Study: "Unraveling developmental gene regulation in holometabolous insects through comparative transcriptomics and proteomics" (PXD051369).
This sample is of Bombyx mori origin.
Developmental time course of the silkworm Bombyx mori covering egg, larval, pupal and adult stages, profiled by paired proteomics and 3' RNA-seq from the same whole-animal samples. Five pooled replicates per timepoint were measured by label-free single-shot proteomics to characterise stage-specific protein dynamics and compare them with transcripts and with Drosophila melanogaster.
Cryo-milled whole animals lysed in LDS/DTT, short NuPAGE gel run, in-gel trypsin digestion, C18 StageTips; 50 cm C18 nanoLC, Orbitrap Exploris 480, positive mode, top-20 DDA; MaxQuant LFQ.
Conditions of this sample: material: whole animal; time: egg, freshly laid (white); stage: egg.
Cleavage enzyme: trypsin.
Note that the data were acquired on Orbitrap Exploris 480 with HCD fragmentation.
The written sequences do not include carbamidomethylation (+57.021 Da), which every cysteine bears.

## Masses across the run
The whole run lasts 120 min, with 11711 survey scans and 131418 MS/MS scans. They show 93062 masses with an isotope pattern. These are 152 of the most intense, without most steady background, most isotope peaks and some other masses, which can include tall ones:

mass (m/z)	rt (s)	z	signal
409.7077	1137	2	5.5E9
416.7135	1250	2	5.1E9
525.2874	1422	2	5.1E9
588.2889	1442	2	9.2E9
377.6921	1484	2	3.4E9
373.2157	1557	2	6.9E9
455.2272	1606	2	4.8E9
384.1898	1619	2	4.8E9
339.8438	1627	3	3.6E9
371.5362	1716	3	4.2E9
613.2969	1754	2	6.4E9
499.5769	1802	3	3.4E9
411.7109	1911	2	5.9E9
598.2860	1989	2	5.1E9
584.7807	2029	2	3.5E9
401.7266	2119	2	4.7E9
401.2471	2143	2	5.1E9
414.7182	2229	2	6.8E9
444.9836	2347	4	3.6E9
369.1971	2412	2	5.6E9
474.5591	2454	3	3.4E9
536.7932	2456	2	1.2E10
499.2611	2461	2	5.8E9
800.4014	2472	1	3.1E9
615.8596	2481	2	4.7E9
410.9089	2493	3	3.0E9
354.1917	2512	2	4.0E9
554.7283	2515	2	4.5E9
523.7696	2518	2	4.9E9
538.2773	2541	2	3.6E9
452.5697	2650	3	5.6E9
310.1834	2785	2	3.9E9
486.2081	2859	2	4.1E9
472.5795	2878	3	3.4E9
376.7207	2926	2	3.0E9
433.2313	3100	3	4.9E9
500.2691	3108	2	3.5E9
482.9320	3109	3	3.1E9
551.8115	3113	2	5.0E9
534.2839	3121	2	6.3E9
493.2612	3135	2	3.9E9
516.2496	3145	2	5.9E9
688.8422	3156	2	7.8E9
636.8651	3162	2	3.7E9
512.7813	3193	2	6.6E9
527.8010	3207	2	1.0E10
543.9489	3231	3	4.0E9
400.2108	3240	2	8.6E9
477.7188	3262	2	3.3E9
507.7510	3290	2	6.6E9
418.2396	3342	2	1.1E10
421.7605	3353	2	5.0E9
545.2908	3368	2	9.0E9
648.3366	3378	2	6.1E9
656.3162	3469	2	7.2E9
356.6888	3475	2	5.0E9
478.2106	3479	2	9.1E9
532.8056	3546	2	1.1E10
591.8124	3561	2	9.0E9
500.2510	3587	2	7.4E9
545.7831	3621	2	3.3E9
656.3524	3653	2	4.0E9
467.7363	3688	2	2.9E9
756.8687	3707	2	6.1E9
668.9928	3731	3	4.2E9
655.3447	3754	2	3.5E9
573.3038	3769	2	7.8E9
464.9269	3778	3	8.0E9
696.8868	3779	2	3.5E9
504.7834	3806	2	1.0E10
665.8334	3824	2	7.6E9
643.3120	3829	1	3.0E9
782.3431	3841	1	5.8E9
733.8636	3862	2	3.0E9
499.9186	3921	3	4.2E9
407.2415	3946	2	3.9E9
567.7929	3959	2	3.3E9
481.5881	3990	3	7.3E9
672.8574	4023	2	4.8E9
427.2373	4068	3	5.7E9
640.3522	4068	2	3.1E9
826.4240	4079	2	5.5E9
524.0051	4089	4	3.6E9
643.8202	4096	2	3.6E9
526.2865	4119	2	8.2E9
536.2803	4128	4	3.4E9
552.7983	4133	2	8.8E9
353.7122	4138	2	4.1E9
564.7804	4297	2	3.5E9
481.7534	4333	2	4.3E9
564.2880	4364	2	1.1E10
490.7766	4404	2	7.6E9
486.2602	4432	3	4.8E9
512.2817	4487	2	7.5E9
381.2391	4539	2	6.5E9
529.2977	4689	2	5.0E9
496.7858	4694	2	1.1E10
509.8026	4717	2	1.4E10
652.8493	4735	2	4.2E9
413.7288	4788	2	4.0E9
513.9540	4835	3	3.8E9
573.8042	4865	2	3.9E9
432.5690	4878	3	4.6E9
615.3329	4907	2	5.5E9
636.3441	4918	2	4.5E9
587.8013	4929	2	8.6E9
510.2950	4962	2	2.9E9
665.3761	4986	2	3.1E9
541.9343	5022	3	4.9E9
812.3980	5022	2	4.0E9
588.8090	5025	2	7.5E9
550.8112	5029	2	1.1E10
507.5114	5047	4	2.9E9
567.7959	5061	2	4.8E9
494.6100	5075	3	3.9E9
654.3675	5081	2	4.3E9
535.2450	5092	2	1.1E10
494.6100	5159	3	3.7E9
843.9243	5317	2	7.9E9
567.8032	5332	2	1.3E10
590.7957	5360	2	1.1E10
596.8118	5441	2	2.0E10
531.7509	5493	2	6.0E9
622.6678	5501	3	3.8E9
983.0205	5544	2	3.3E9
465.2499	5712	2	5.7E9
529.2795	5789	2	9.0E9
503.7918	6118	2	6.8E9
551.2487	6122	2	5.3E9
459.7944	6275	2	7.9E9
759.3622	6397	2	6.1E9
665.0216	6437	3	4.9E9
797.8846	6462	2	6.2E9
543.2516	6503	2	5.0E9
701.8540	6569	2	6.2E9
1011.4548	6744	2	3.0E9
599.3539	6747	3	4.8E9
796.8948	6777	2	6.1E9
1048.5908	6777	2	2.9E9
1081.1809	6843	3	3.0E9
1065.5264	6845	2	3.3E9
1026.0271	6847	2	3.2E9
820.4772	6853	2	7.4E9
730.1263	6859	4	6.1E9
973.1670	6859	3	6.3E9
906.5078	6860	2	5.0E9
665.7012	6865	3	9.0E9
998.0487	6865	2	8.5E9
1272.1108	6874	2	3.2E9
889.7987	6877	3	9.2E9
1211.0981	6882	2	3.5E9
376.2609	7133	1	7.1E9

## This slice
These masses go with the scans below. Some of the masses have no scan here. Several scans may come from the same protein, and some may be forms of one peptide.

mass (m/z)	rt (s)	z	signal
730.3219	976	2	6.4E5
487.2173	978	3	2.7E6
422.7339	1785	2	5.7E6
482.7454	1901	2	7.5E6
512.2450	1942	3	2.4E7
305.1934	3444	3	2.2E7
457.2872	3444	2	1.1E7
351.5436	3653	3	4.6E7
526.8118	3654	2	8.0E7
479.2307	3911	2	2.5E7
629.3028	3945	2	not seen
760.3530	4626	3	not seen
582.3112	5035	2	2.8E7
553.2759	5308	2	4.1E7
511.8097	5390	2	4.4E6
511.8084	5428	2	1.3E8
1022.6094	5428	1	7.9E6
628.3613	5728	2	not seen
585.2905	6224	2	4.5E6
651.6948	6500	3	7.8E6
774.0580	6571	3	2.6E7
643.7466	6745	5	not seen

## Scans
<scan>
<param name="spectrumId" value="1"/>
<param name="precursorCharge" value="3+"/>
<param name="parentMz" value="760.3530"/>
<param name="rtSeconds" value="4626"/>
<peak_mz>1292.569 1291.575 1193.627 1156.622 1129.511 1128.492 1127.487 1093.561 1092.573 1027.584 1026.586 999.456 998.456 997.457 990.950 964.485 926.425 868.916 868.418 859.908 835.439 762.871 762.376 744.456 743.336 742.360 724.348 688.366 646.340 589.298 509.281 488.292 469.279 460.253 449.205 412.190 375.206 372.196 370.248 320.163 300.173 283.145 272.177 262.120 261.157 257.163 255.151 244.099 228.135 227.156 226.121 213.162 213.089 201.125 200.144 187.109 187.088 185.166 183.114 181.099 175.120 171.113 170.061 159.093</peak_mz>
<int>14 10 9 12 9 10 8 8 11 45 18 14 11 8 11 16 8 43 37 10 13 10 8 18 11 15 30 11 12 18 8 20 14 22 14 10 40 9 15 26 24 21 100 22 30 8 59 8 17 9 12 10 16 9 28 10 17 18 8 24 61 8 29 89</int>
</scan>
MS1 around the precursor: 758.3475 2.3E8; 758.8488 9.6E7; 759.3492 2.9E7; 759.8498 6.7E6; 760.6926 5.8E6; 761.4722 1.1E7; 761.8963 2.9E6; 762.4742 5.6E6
Sequence: WLEDPDSNETKEFVEAQNK, 90%
From: Prolyl endopeptidase (A0A8R2LWT0)
Peak annotations:
m/z 159.093: imm(W)
m/z 261.157: y2
m/z 272.177: a2
m/z 300.173: b2
m/z 372.196: y3-17
m/z 460.253: y4
m/z 589.298: y5
m/z 688.366: y6
m/z 762.376: y13(2+)
m/z 762.871: y13(2+)+i
m/z 835.439: y7
m/z 859.908: y15-17(2+)
m/z 868.418: y15(2+)
m/z 868.916: y15(2+)+i
m/z 964.485: y8
m/z 1092.573: y9
m/z 1193.627: y10

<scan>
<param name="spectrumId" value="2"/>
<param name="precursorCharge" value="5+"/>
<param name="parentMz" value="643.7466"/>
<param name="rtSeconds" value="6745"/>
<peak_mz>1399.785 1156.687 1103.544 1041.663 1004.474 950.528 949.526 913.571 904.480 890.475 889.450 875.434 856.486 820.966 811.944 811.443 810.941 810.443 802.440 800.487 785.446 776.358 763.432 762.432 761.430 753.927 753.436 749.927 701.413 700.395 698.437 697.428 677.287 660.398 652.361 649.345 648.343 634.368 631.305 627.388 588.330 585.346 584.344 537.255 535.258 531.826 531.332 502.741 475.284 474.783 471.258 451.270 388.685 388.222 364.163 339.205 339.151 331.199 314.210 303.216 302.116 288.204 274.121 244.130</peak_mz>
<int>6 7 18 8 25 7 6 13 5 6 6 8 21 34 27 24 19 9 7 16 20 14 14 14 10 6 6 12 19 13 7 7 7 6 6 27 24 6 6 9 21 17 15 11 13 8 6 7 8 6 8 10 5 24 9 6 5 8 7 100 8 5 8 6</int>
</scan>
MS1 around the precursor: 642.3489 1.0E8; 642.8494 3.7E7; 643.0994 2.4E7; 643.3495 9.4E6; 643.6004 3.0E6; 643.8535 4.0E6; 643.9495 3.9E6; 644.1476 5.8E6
Sequence: TLVPEHPTDVLDWAAAVDQDKLVIHYIR, 99%
From: Prolyl endopeptidase (A0A8R2LWT0)
Peak annotations:
m/z 288.204: y2
m/z 314.210: b3
m/z 364.163: internal-PEH
m/z 451.270: y3
m/z 588.330: y4
m/z 634.368: y10-17(2+)
m/z 700.395: y11(2+)
m/z 701.413: y5
m/z 749.927: y12(2+)
m/z 785.446: y13(2+)
m/z 800.487: y6
m/z 820.966: y14(2+)
m/z 856.486: y15(2+)
m/z 913.571: y7
m/z 949.526: y16(2+)
m/z 1041.663: y8
m/z 1156.687: y9
m/z 1399.785: y11

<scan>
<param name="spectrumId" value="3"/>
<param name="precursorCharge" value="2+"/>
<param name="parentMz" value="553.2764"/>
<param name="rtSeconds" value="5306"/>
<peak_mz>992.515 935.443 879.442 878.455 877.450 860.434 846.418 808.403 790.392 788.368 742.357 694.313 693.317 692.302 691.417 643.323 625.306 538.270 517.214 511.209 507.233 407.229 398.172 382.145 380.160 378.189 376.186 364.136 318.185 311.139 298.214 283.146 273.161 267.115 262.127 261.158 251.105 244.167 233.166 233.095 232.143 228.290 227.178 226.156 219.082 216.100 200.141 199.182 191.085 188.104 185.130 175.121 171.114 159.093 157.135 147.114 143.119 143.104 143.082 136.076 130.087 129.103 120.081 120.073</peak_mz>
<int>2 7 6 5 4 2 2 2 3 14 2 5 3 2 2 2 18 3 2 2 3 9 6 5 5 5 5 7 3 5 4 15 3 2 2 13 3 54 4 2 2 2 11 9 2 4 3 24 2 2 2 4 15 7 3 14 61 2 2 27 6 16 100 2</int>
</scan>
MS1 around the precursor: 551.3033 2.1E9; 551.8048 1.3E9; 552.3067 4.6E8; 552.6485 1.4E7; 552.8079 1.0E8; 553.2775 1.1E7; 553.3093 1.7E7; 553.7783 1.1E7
Sequence: GLFYSMYPK, 99%
From: Prolyl endopeptidase (A0A8R2LWT0)
Peak annotations:
m/z 120.081: imm(F)
m/z 129.103: y1-18
m/z 130.087: y1-17
m/z 136.076: imm(Y)
m/z 143.119: a2
m/z 147.114: y1
m/z 171.114: b2
m/z 191.085: internal-SM-28
m/z 219.082: internal-SM
m/z 226.156: y2-18
m/z 233.095: internal-YS-18
m/z 244.167: y2
m/z 251.105: internal-YS
m/z 283.146: internal-FY-28
m/z 311.139: internal-FY
m/z 318.185: b3
m/z 364.136: internal-YSM-18
m/z 380.160: internal-FYS-18
m/z 382.145: internal-YSM
m/z 398.172: internal-FYS
m/z 407.229: y3
m/z 538.270: y4
m/z 625.306: y5
m/z 788.368: y6
m/z 935.443: y7

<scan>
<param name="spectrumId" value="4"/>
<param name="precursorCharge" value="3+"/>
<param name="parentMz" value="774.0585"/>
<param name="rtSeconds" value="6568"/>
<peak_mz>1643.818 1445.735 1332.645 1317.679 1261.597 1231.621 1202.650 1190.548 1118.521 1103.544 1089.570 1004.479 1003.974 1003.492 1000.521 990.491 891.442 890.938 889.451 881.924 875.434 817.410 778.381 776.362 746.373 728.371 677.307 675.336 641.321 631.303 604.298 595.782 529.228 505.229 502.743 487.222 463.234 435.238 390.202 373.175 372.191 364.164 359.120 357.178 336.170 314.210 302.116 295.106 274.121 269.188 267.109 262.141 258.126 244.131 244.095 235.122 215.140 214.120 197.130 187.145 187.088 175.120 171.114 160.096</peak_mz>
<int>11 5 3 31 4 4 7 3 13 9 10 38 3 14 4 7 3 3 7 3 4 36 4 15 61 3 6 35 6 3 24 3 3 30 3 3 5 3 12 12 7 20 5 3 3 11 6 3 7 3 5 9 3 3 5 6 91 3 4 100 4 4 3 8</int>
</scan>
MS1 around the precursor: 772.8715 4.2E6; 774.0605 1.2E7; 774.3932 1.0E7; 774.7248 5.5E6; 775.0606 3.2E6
Sequence: TLVPEHPTDVLDWAAAVDQDK, 99%
From: Prolyl endopeptidase (A0A8R2LWT0)
Peak annotations:
m/z 171.114: internal-AV
m/z 187.088: y3-17(2+)
m/z 187.145: a2
m/z 197.130: b2-18
m/z 214.120: internal-AAA
m/z 215.140: b2
m/z 235.122: internal-HP
m/z 244.095: internal-DQ
m/z 244.131: y2-18
m/z 258.126: internal-WA
m/z 262.141: y2
m/z 267.109: internal-EH
m/z 274.121: internal-DW-28
m/z 302.116: internal-DW
m/z 314.210: b3
m/z 336.170: internal-HPT
m/z 357.178: internal-AAVD
m/z 359.120: internal-DQD
m/z 364.164: internal-PEH
m/z 372.191: y3-18
m/z 373.175: y3-17
m/z 390.202: y3
m/z 463.234: internal-VPEH
m/z 487.222: y4-18
m/z 505.229: y4
m/z 604.298: y5
m/z 641.321: internal-PTDVLD
m/z 675.336: y6
m/z 746.373: y7
m/z 817.410: y8
m/z 881.924: y16-18(2+)
m/z 890.938: y16(2+)
m/z 891.442: y16(2+)+i
m/z 990.491: b9
m/z 1003.492: y9
m/z 1003.974: y18(2+)
m/z 1089.570: b10
m/z 1118.521: y10
m/z 1202.650: b11
m/z 1317.679: b12
m/z 1643.818: y15

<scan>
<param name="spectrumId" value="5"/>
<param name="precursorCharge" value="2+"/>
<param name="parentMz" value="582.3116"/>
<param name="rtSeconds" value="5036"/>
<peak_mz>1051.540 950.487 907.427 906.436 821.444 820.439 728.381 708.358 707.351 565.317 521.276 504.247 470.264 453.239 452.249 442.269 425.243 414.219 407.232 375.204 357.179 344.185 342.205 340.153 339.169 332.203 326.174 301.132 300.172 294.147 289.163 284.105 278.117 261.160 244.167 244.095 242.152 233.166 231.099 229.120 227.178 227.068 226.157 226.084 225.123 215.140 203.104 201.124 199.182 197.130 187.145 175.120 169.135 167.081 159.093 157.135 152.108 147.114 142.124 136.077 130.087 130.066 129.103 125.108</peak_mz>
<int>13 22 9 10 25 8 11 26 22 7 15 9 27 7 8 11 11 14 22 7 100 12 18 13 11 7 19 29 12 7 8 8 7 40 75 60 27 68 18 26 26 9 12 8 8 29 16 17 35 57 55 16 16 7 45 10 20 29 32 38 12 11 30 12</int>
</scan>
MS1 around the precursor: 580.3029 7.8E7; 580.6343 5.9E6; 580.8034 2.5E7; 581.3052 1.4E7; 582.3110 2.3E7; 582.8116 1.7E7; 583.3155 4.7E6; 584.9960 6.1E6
Sequence: LTELWNYPK, 99%
From: Prolyl endopeptidase (A0A8R2LWT0)
Peak annotations:
m/z 129.103: y1-18
m/z 130.087: y1-17
m/z 136.077: imm(Y)
m/z 147.114: y1
m/z 159.093: imm(W)
m/z 187.145: a2
m/z 197.130: b2-18
m/z 215.140: b2
m/z 226.157: y2-18
m/z 244.167: y2
m/z 326.174: b3-18
m/z 344.185: b3
m/z 407.232: y3
m/z 414.219: internal-LWN
m/z 504.247: y4-17
m/z 521.276: y4
m/z 707.351: y5
m/z 820.439: y6

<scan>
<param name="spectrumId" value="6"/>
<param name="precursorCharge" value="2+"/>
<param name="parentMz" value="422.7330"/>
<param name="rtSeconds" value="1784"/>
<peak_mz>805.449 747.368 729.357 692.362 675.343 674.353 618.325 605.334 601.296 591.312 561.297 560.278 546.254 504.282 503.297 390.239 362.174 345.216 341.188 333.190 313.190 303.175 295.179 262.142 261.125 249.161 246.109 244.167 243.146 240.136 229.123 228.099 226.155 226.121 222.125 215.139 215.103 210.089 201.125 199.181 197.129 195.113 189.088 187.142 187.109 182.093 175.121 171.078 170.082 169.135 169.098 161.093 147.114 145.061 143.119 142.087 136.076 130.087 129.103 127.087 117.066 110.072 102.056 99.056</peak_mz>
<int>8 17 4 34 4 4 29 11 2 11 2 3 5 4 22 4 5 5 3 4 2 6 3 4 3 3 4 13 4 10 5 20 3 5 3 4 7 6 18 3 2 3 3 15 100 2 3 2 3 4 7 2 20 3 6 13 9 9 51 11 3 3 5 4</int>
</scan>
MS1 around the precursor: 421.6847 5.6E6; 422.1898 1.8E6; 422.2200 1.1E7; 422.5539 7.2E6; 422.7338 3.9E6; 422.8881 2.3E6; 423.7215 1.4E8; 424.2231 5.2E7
Sequence: [Gln->pyro-Glu]-QKPYTPK, 90%
From: Prolyl endopeptidase (A0A8R2LWT0)
Peak annotations:
m/z 129.103: y1-18
m/z 130.087: y1-17
m/z 136.076: imm(Y)
m/z 147.114: y1
m/z 222.125: b2-18
m/z 226.155: y2-18
m/z 240.136: b2
m/z 244.167: y2
m/z 345.216: y3
m/z 601.296: b5
m/z 605.334: y5
Looks chimeric with: DVGSTITSNKDK, charge 3, m/z 422.22; its peaks: b2 215.103, y2 262.142, y3 390.239, y4 504.282, y5 591.312, y6 692.362, y7 805.449

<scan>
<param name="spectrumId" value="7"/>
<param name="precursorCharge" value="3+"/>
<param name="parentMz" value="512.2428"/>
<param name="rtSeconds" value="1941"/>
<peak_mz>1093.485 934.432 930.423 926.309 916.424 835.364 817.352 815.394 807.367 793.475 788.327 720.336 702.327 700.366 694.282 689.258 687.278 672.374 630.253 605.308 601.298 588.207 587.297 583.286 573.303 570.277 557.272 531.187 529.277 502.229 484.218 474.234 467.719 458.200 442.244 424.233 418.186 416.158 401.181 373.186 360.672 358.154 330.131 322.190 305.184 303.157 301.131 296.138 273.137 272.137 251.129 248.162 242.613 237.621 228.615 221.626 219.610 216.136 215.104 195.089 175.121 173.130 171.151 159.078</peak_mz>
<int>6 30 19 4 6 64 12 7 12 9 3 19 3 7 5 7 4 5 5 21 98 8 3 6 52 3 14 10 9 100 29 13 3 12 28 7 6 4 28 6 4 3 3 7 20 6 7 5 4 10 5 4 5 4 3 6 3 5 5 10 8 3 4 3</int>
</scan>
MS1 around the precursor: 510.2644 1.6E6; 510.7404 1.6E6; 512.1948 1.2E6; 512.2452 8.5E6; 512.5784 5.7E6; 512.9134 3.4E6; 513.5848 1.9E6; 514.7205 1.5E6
Sequence: RDETVVDDYHGTK, 90%
From: Prolyl endopeptidase (A0A8R2LWT0)
Peak annotations:
m/z 159.078: internal-GT
m/z 195.089: internal-HG
m/z 215.104: internal-VD
m/z 221.626: y4(2+)
m/z 242.613: b4-18(2+)
m/z 248.162: y2
m/z 272.137: b2
m/z 273.137: internal-YH-28
m/z 296.138: internal-HGT
m/z 301.131: internal-YH
m/z 303.157: y5(2+)
m/z 305.184: y3
m/z 330.131: internal-VDD
m/z 358.154: internal-YHG
m/z 360.672: y6(2+)
m/z 373.186: a3
m/z 401.181: b3
m/z 416.158: internal-DYH
m/z 418.186: y7(2+)
m/z 424.233: y4-18
m/z 442.244: y4
m/z 467.719: y8(2+)
m/z 474.234: a4
m/z 484.218: b4-18
m/z 502.229: b4
m/z 531.187: internal-DDYH
m/z 573.303: a5
m/z 583.286: b5-18
m/z 587.297: y5-18
m/z 601.298: b5
m/z 605.308: y5
m/z 672.374: a6
m/z 700.366: b6
m/z 702.327: y6-18
m/z 720.336: y6
m/z 815.394: b7
m/z 817.352: y7-18
m/z 835.364: y7
m/z 916.424: y8-18
m/z 930.423: b8
m/z 934.432: y8
m/z 1093.485: b9

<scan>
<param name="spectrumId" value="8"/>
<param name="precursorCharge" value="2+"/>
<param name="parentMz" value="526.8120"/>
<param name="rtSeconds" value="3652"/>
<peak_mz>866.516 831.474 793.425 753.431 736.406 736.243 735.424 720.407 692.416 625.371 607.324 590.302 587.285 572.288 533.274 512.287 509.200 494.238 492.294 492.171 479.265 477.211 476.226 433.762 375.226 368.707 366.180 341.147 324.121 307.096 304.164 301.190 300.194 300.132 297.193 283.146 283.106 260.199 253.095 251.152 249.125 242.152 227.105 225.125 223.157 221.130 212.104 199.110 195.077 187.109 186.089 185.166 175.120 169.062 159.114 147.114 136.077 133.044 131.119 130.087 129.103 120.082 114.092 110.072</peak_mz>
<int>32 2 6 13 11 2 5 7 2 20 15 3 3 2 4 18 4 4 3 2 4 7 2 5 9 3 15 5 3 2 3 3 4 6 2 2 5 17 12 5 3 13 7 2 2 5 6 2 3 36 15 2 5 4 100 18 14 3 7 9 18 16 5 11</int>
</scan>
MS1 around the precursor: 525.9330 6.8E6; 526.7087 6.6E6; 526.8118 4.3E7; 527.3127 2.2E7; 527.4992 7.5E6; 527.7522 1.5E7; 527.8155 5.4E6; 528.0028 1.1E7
Sequence: SVLQLHDLK, 99%
From: Prolyl endopeptidase (A0A8R2LWT0)
Peak annotations:
m/z 110.072: imm(H)
m/z 129.103: y1-18
m/z 130.087: y1-17
m/z 147.114: y1
m/z 159.114: a2
m/z 187.109: b2
m/z 223.157: internal-LH-28
m/z 242.152: internal-LQ
m/z 251.152: internal-LH
m/z 253.095: internal-HD
m/z 260.199: y2
m/z 300.194: b3
m/z 366.180: internal-LHD
m/z 368.707: y6-17(2+)
m/z 375.226: y3
m/z 433.762: y7(2+)
m/z 479.265: internal-LHDL
m/z 492.294: internal-LQLH
m/z 494.238: internal-QLHD
m/z 512.287: y4
m/z 625.371: y5
m/z 735.424: y6-18
m/z 736.406: y6-17
m/z 753.431: y6
m/z 793.425: b7
m/z 866.516: y7

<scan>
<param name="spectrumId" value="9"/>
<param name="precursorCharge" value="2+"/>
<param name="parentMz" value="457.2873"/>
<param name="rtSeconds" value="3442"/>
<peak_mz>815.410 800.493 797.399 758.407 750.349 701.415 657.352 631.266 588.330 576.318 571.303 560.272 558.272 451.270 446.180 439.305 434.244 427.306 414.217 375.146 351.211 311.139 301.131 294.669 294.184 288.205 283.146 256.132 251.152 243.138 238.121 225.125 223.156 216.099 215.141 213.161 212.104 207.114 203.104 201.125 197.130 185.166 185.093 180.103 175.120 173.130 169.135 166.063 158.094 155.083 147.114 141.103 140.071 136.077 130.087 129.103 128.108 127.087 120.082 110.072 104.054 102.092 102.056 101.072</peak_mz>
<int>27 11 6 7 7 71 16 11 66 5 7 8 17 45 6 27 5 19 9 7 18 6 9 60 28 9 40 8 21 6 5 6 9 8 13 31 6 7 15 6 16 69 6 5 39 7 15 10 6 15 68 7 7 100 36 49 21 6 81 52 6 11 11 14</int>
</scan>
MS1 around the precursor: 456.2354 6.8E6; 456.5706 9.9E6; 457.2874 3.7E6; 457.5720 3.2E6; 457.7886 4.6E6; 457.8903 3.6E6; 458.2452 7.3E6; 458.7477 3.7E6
Against scan 2, this peptide measures about 2301.14 Da lighter. Shared peaks include scan 2's y2, y3, y4 and y5.
Sequence: LVIHYIR, 99%
From: Prolyl endopeptidase (A0A8R2LWT0)
Peak annotations:
m/z 110.072: imm(H)
m/z 136.077: imm(Y)
m/z 158.094: y1-17
m/z 175.120: y1
m/z 185.166: a2
m/z 213.161: b2
m/z 223.156: internal-IH-28
m/z 251.152: internal-IH
m/z 288.205: y2
m/z 294.669: y4(2+)
m/z 301.131: internal-HY
m/z 351.211: y5(2+)
m/z 414.217: internal-IHY
m/z 434.244: y3-17
m/z 451.270: y3
m/z 571.303: y4-17
m/z 588.330: y4
m/z 701.415: y5

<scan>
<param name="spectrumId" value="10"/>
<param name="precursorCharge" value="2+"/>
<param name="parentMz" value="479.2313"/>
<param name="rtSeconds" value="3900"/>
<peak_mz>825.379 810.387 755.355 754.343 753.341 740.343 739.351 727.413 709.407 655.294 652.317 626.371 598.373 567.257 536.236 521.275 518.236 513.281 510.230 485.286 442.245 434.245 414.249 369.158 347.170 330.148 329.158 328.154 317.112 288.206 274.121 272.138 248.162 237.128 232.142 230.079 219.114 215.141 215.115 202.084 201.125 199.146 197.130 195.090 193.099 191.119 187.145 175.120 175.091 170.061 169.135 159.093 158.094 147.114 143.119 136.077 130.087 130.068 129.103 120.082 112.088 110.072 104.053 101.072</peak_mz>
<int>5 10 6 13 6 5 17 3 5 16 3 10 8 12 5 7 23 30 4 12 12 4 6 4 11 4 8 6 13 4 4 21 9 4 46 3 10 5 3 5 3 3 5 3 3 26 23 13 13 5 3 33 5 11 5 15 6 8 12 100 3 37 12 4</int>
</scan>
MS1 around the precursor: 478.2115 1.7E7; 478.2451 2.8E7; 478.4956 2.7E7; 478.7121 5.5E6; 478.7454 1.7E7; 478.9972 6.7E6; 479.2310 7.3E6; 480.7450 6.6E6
Sequence: FASMSWTK, 99%
From: Prolyl endopeptidase (A0A8R2LWT0)
Peak annotations:
m/z 104.053: imm(M)
m/z 120.082: imm(F)
m/z 129.103: y1-18
m/z 130.087: y1-17
m/z 147.114: y1
m/z 159.093: imm(W)
m/z 191.119: a2
m/z 219.114: b2
m/z 248.162: y2
m/z 434.245: y3
m/z 521.275: y4
m/z 652.317: y5
m/z 739.351: y6
m/z 810.387: y7
Looks chimeric with: RDGLALTLSNDVHGNDGR, charge 4, m/z 478.24; its peaks: y1 175.120, y2 232.142, b2 272.138, b3 329.158, y3 347.170, b4 442.245, b5 513.281, y5 518.236, b6 626.371, y6 655.294, b7 727.413

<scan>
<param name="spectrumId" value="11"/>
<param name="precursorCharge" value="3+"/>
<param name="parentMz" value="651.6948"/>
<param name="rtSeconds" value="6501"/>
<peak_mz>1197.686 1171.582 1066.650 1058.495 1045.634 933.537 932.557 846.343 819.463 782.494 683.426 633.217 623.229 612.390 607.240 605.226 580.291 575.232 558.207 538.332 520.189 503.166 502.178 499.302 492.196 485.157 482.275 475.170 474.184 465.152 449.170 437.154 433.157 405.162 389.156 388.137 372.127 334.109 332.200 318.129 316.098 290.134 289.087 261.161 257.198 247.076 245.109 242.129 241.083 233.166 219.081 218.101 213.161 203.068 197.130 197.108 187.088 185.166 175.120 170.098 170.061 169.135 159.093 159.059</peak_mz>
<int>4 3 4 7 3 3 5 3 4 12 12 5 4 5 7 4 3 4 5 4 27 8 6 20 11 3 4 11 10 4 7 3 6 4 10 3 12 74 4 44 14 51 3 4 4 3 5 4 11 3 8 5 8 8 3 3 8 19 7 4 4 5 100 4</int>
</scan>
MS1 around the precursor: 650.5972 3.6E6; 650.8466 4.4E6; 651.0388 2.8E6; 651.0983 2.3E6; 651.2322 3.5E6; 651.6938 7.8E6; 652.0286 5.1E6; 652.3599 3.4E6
Sequence: LVFMQHMNGIVAIPNIR, 99%
From: Prolyl endopeptidase (A0A8R2LWT0)
Peak annotations:
m/z 175.120: y1
m/z 185.166: a2
m/z 213.161: b2
m/z 482.275: y4-17
m/z 499.302: y4
m/z 612.390: y5
m/z 683.426: y6
m/z 782.494: y7
m/z 1058.495: b9
m/z 1066.650: y10
m/z 1171.582: b10
m/z 1197.686: y11

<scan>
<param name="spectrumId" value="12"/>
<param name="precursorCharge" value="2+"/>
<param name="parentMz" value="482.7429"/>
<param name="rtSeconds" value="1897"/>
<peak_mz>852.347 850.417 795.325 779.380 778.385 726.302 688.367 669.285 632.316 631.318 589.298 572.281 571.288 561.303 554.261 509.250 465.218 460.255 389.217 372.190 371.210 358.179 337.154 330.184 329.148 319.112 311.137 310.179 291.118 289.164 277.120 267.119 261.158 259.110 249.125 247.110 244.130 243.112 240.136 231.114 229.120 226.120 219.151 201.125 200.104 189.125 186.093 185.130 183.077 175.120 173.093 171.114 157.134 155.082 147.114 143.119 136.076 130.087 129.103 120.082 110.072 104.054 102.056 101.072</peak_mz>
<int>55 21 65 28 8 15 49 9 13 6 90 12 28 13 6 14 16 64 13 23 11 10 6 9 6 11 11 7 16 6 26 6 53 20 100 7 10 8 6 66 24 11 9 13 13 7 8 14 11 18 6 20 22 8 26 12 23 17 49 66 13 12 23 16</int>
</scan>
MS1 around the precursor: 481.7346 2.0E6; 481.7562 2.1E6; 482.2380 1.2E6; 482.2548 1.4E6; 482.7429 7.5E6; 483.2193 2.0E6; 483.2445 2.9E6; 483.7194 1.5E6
Relative to scan 1, the neutral mass is about 1314.57 Da lighter. Shared peaks include scan 1's y2, y4, y5 and y6.
Sequence: EFVEAQNK, 99%
From: Prolyl endopeptidase (A0A8R2LWT0)
Peak annotations:
m/z 101.072: imm(Q)
m/z 102.056: a1
m/z 120.082: imm(F)
m/z 129.103: y1-18
m/z 130.087: y1-17
m/z 147.114: y1
m/z 200.104: internal-AQ
m/z 201.125: internal-VE-28
m/z 229.120: internal-VE
m/z 243.112: internal-QN
m/z 244.130: y2-17
m/z 249.125: a2
m/z 259.110: b2-18
m/z 261.158: y2
m/z 277.120: b2
m/z 311.137: internal-EAQ-18
m/z 329.148: internal-EAQ
m/z 358.179: b3-18
m/z 372.190: y3-17
m/z 389.217: y3
m/z 460.255: y4
m/z 571.288: y5-18
m/z 589.298: y5
m/z 688.367: y6

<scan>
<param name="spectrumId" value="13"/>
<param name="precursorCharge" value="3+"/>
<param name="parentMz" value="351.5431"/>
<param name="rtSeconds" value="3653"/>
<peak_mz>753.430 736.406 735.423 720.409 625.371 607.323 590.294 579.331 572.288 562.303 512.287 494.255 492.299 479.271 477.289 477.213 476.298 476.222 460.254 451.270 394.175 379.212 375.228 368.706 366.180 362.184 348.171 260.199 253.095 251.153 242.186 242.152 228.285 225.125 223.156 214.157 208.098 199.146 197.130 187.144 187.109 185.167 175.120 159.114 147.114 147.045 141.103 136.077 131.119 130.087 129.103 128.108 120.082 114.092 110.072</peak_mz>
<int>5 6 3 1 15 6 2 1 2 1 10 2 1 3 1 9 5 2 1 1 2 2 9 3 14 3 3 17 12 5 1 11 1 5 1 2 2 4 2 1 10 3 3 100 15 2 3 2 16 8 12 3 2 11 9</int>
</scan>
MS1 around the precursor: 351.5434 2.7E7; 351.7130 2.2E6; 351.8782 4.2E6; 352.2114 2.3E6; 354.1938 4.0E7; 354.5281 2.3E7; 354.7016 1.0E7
Same neutral mass as scan 8, at another charge and at about the same time. Shared peaks include scan 8's b2, y1, y2, y3, y4, y5 and y6.
Sequence: SVLQLHDLK, 99%
From: Prolyl endopeptidase (A0A8R2LWT0)
Peak annotations:
m/z 110.072: imm(H)
m/z 129.103: y1-18
m/z 130.087: y1-17
m/z 147.114: y1
m/z 159.114: a2
m/z 187.109: b2
m/z 214.157: internal-LQ-28
m/z 223.156: internal-LH-28
m/z 242.152: internal-LQ
m/z 242.186: y2-18
m/z 251.153: internal-LH
m/z 253.095: internal-HD
m/z 260.199: y2
m/z 366.180: internal-LHD
m/z 368.706: y6-17(2+)
m/z 375.228: y3
m/z 379.212: internal-QLH
m/z 492.299: internal-LQLH
m/z 512.287: y4
m/z 625.371: y5
m/z 735.423: y6-18
m/z 736.406: y6-17
m/z 753.430: y6

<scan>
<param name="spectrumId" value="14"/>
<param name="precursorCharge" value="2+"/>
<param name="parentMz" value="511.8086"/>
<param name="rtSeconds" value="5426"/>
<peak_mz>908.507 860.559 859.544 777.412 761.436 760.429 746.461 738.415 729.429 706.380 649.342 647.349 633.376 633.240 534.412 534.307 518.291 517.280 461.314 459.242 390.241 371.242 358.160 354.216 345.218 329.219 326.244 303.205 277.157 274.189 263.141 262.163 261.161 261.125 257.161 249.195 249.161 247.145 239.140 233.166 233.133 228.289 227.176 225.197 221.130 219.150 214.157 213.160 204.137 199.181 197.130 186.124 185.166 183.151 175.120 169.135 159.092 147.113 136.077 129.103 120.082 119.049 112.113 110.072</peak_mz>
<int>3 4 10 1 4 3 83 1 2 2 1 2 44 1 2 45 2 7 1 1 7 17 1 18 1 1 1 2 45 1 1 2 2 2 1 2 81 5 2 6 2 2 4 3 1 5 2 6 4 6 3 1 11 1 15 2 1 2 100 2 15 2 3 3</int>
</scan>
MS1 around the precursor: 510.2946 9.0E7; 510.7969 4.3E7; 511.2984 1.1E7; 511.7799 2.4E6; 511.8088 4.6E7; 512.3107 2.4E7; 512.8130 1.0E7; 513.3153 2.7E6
Sequence: YLLVYPVR, 99%
From: Prolyl endopeptidase (A0A8R2LWT0)
Peak annotations:
m/z 136.077: imm(Y)
m/z 169.135: internal-PV-28
m/z 175.120: y1
m/z 185.166: internal-LV-28
m/z 197.130: internal-PV
m/z 199.181: internal-LL-28
m/z 213.160: internal-LV
m/z 227.176: internal-LL
m/z 249.161: a2
m/z 257.161: y2-17
m/z 261.125: internal-YP
m/z 263.141: internal-VY
m/z 274.189: y2
m/z 277.157: b2
m/z 326.244: internal-LLV
m/z 354.216: y3-17
m/z 371.242: y3
m/z 390.241: b3
m/z 517.280: y4-17
m/z 534.307: y4
m/z 633.376: y5
m/z 729.429: y6-17
m/z 746.461: y6
m/z 859.544: y7

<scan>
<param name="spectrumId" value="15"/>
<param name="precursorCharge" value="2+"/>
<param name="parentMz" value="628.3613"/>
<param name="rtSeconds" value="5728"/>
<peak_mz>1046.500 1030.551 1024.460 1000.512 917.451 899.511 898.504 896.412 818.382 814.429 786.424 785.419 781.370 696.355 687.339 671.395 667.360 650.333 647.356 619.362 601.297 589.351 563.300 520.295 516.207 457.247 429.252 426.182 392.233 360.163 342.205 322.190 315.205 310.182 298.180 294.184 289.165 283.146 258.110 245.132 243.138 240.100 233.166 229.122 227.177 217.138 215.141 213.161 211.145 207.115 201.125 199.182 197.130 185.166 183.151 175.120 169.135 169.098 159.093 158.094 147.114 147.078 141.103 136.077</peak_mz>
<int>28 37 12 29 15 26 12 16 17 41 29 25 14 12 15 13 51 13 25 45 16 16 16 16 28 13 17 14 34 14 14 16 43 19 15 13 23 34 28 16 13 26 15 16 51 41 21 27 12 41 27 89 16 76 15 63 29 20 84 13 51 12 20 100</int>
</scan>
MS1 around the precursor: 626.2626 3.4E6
Sequence: LIMIDLQNPAK, 99%
From: Prolyl endopeptidase (A0A8R2LWT0)
Peak annotations:
m/z 147.114: y1
m/z 199.182: a2
m/z 201.125: y2-17
m/z 227.177: b2
m/z 298.180: y3-17
m/z 315.205: y3
m/z 342.205: internal-IDL
m/z 360.163: internal-MID
m/z 429.252: y4
m/z 563.300: y10-17(2+)
m/z 619.362: precursor-18(2+)
m/z 785.419: y7
m/z 898.504: y8

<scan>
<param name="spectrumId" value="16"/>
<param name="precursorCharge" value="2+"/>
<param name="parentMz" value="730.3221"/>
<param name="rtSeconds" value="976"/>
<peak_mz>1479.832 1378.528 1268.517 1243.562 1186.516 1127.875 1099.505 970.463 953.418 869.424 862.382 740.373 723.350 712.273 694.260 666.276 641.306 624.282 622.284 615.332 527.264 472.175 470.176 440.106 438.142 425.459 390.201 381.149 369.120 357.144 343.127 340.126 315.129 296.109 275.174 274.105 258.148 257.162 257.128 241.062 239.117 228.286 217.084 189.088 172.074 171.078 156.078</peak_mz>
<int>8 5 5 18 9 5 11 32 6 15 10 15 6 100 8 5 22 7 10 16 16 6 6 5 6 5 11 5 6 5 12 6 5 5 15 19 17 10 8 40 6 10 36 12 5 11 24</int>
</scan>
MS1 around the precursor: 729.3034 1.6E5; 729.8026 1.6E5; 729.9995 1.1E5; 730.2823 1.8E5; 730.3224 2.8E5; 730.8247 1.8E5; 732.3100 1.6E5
Sequence: TDGSETEVNHDQK, 99%
From: Prolyl endopeptidase (A0A8R2LWT0)
Peak annotations:
m/z 189.088: a2
m/z 217.084: b2
m/z 257.162: y2-18
m/z 258.148: y2-17
m/z 274.105: b3
m/z 275.174: y2
m/z 343.127: b4-18
m/z 390.201: y3
m/z 472.175: b5-18
m/z 527.264: y4
m/z 622.284: y11(2+)
m/z 624.282: y5-17
m/z 641.306: y5
m/z 723.350: y6-17
m/z 740.373: y6
m/z 869.424: y7
m/z 970.463: y8
m/z 1099.505: y9
m/z 1243.562: y11

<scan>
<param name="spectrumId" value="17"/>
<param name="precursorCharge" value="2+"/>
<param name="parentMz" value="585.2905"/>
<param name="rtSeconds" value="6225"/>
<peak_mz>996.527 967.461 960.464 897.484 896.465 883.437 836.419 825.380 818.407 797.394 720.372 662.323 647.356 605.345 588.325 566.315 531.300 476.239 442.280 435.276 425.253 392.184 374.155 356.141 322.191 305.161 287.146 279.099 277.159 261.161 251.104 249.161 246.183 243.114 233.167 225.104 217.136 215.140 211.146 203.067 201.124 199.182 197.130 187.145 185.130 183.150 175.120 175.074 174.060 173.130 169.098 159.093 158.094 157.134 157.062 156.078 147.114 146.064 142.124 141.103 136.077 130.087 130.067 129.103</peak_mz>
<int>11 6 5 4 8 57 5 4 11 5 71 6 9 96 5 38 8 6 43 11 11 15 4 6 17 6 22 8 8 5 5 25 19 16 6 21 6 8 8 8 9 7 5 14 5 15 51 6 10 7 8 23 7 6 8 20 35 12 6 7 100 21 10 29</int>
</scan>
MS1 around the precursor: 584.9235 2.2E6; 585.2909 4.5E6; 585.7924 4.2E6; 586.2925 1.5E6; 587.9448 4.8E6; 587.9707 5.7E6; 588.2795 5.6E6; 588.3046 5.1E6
Sequence: [Acetyl]-MLYDYPAVR, 99%
From: Prolyl endopeptidase (A0A8R2LWT0)
Peak annotations:
m/z 136.077: imm(Y)
m/z 141.103: internal-PA-28
m/z 146.064: a1
m/z 158.094: y1-17
m/z 169.098: internal-PA
m/z 174.060: b1
m/z 175.120: y1
m/z 251.104: internal-YD-28
m/z 279.099: internal-YD
m/z 287.146: b2
m/z 392.184: internal-LYD
m/z 425.253: y4-17
m/z 442.280: y4
m/z 605.345: y5
m/z 720.372: y6
m/z 883.437: y7
m/z 996.527: y8

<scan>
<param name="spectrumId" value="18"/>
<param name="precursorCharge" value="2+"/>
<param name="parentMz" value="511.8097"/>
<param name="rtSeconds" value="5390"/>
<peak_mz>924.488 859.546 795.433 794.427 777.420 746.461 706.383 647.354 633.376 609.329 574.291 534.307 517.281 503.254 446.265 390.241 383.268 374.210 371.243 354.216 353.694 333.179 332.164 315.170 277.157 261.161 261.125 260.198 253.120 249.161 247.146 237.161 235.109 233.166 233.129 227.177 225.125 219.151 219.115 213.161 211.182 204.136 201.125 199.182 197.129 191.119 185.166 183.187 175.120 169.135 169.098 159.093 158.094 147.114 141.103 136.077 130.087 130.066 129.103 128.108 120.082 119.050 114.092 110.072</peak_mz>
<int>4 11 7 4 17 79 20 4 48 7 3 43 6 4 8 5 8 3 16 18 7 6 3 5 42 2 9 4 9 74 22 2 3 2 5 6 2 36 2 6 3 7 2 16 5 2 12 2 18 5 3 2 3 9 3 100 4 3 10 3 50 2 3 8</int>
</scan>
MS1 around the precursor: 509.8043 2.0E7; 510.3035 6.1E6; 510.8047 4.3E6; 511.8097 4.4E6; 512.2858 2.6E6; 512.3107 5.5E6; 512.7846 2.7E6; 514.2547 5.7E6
The same precursor as scan 14. The peaks in common include that scan's b2, b3, y1, y3, y4, y5, y6 and y7.
Sequence: YLLVYPVR, 99%
From: Prolyl endopeptidase (A0A8R2LWT0)
Peak annotations:
m/z 136.077: imm(Y)
m/z 158.094: y1-17
m/z 169.135: internal-PV-28
m/z 175.120: y1
m/z 185.166: internal-LV-28
m/z 197.129: internal-PV
m/z 199.182: internal-LL-28
m/z 213.161: internal-LV
m/z 227.177: internal-LL
m/z 233.129: internal-YP-28
m/z 249.161: a2
m/z 261.125: internal-YP
m/z 277.157: b2
m/z 354.216: y3-17
m/z 371.243: y3
m/z 390.241: b3
m/z 517.281: y4-17
m/z 534.307: y4
m/z 633.376: y5
m/z 746.461: y6
m/z 859.546: y7
Looks chimeric with: VFAPYLEGK, charge 2, m/z 512.28; its peaks: y1 147.114, y2 204.136, b2 247.146, y3 333.179, y4 446.265, y5 609.329, y6 706.383, y7 777.420, y8 924.488

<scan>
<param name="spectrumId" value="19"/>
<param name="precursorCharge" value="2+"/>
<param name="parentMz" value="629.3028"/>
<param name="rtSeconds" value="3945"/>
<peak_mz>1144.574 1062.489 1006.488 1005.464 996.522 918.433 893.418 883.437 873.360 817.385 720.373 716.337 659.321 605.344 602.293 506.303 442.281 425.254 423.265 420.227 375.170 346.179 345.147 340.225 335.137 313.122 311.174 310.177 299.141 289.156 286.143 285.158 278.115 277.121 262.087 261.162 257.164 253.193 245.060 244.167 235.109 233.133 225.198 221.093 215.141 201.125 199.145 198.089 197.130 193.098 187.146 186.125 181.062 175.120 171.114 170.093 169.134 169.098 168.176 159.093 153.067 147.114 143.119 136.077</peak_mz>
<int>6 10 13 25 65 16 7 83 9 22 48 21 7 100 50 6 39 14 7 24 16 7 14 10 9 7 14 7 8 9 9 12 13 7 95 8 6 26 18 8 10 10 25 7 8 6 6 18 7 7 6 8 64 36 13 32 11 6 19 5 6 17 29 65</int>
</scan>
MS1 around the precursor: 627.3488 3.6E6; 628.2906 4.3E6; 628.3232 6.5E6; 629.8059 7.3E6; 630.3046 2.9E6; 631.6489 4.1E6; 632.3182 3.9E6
Compared with scan 17, this peptide measures about 88.02 Da heavier. The peaks in common include scan 17's y1, y4, y5, y6, y7 and y8. Shifted by that mass: scan 17's b1 to 262.087 (b2 here), b2 to 375.170 (b3 here).
Sequence: NM[Oxidation]LYDYPAVR, 99%
From: Prolyl endopeptidase (A0A8R2LWT0)
Peak annotations:
m/z 136.077: imm(Y)
m/z 143.119: internal-AV-28
m/z 169.098: internal-PA
m/z 171.114: internal-AV
m/z 175.120: y1
m/z 198.089: b2-64
m/z 245.060: b2-17
m/z 257.164: y2-17
m/z 262.087: b2
m/z 311.174: b3-64
m/z 375.170: b3
m/z 425.254: y4-17
m/z 442.281: y4
m/z 605.344: y5
m/z 720.373: y6
m/z 883.437: y7
m/z 996.522: y8

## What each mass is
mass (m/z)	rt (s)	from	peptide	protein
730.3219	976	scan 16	TDGSETEVNHDQK	Prolyl endopeptidase (A0A8R2LWT0)
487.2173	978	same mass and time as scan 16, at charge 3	TDGSETEVNHDQK	Prolyl endopeptidase (A0A8R2LWT0)
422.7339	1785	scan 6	[Gln->pyro-Glu]-QKPYTPK	Prolyl endopeptidase (A0A8R2LWT0)
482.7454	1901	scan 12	EFVEAQNK	Prolyl endopeptidase (A0A8R2LWT0)
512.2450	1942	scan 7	RDETVVDDYHGTK	Prolyl endopeptidase (A0A8R2LWT0)
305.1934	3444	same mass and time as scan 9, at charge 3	LVIHYIR	Prolyl endopeptidase (A0A8R2LWT0)
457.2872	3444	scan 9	LVIHYIR	Prolyl endopeptidase (A0A8R2LWT0)
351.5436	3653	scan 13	SVLQLHDLK	Prolyl endopeptidase (A0A8R2LWT0)
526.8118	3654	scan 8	SVLQLHDLK	Prolyl endopeptidase (A0A8R2LWT0)
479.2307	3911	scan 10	FASMSWTK	Prolyl endopeptidase (A0A8R2LWT0)
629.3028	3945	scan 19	NM[Oxidation]LYDYPAVR	Prolyl endopeptidase (A0A8R2LWT0)
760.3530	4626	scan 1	WLEDPDSNETKEFVEAQNK	Prolyl endopeptidase (A0A8R2LWT0)
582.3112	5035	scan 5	LTELWNYPK	Prolyl endopeptidase (A0A8R2LWT0)
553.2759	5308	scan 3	GLFYSMYPK	Prolyl endopeptidase (A0A8R2LWT0)
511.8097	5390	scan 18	YLLVYPVR	Prolyl endopeptidase (A0A8R2LWT0)
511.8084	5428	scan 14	YLLVYPVR	Prolyl endopeptidase (A0A8R2LWT0)
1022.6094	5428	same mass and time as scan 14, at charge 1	YLLVYPVR	Prolyl endopeptidase (A0A8R2LWT0)
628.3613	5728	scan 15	LIMIDLQNPAK	Prolyl endopeptidase (A0A8R2LWT0)
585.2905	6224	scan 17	[Acetyl]-MLYDYPAVR	Prolyl endopeptidase (A0A8R2LWT0)
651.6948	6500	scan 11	LVFMQHMNGIVAIPNIR	Prolyl endopeptidase (A0A8R2LWT0)
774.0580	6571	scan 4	TLVPEHPTDVLDWAAAVDQDK	Prolyl endopeptidase (A0A8R2LWT0)
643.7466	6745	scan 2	TLVPEHPTDVLDWAAAVDQDKLVIHYIR	Prolyl endopeptidase (A0A8R2LWT0)

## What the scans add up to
- Scans 1, 2, 3, 4, 5, 6, 7, 8, 9, 10, 11, 12, 13, 14, 15, 16, 17, 18 and 19: 17 peptides of Prolyl endopeptidase (A0A8R2LWT0). These scans cover residues 59-81, 88-106, 125-133, 231-238, 242-250, 255-267, 304-311, 369-379, 384-411, 415-423, 470-476 and 545-561 of its 766 residues.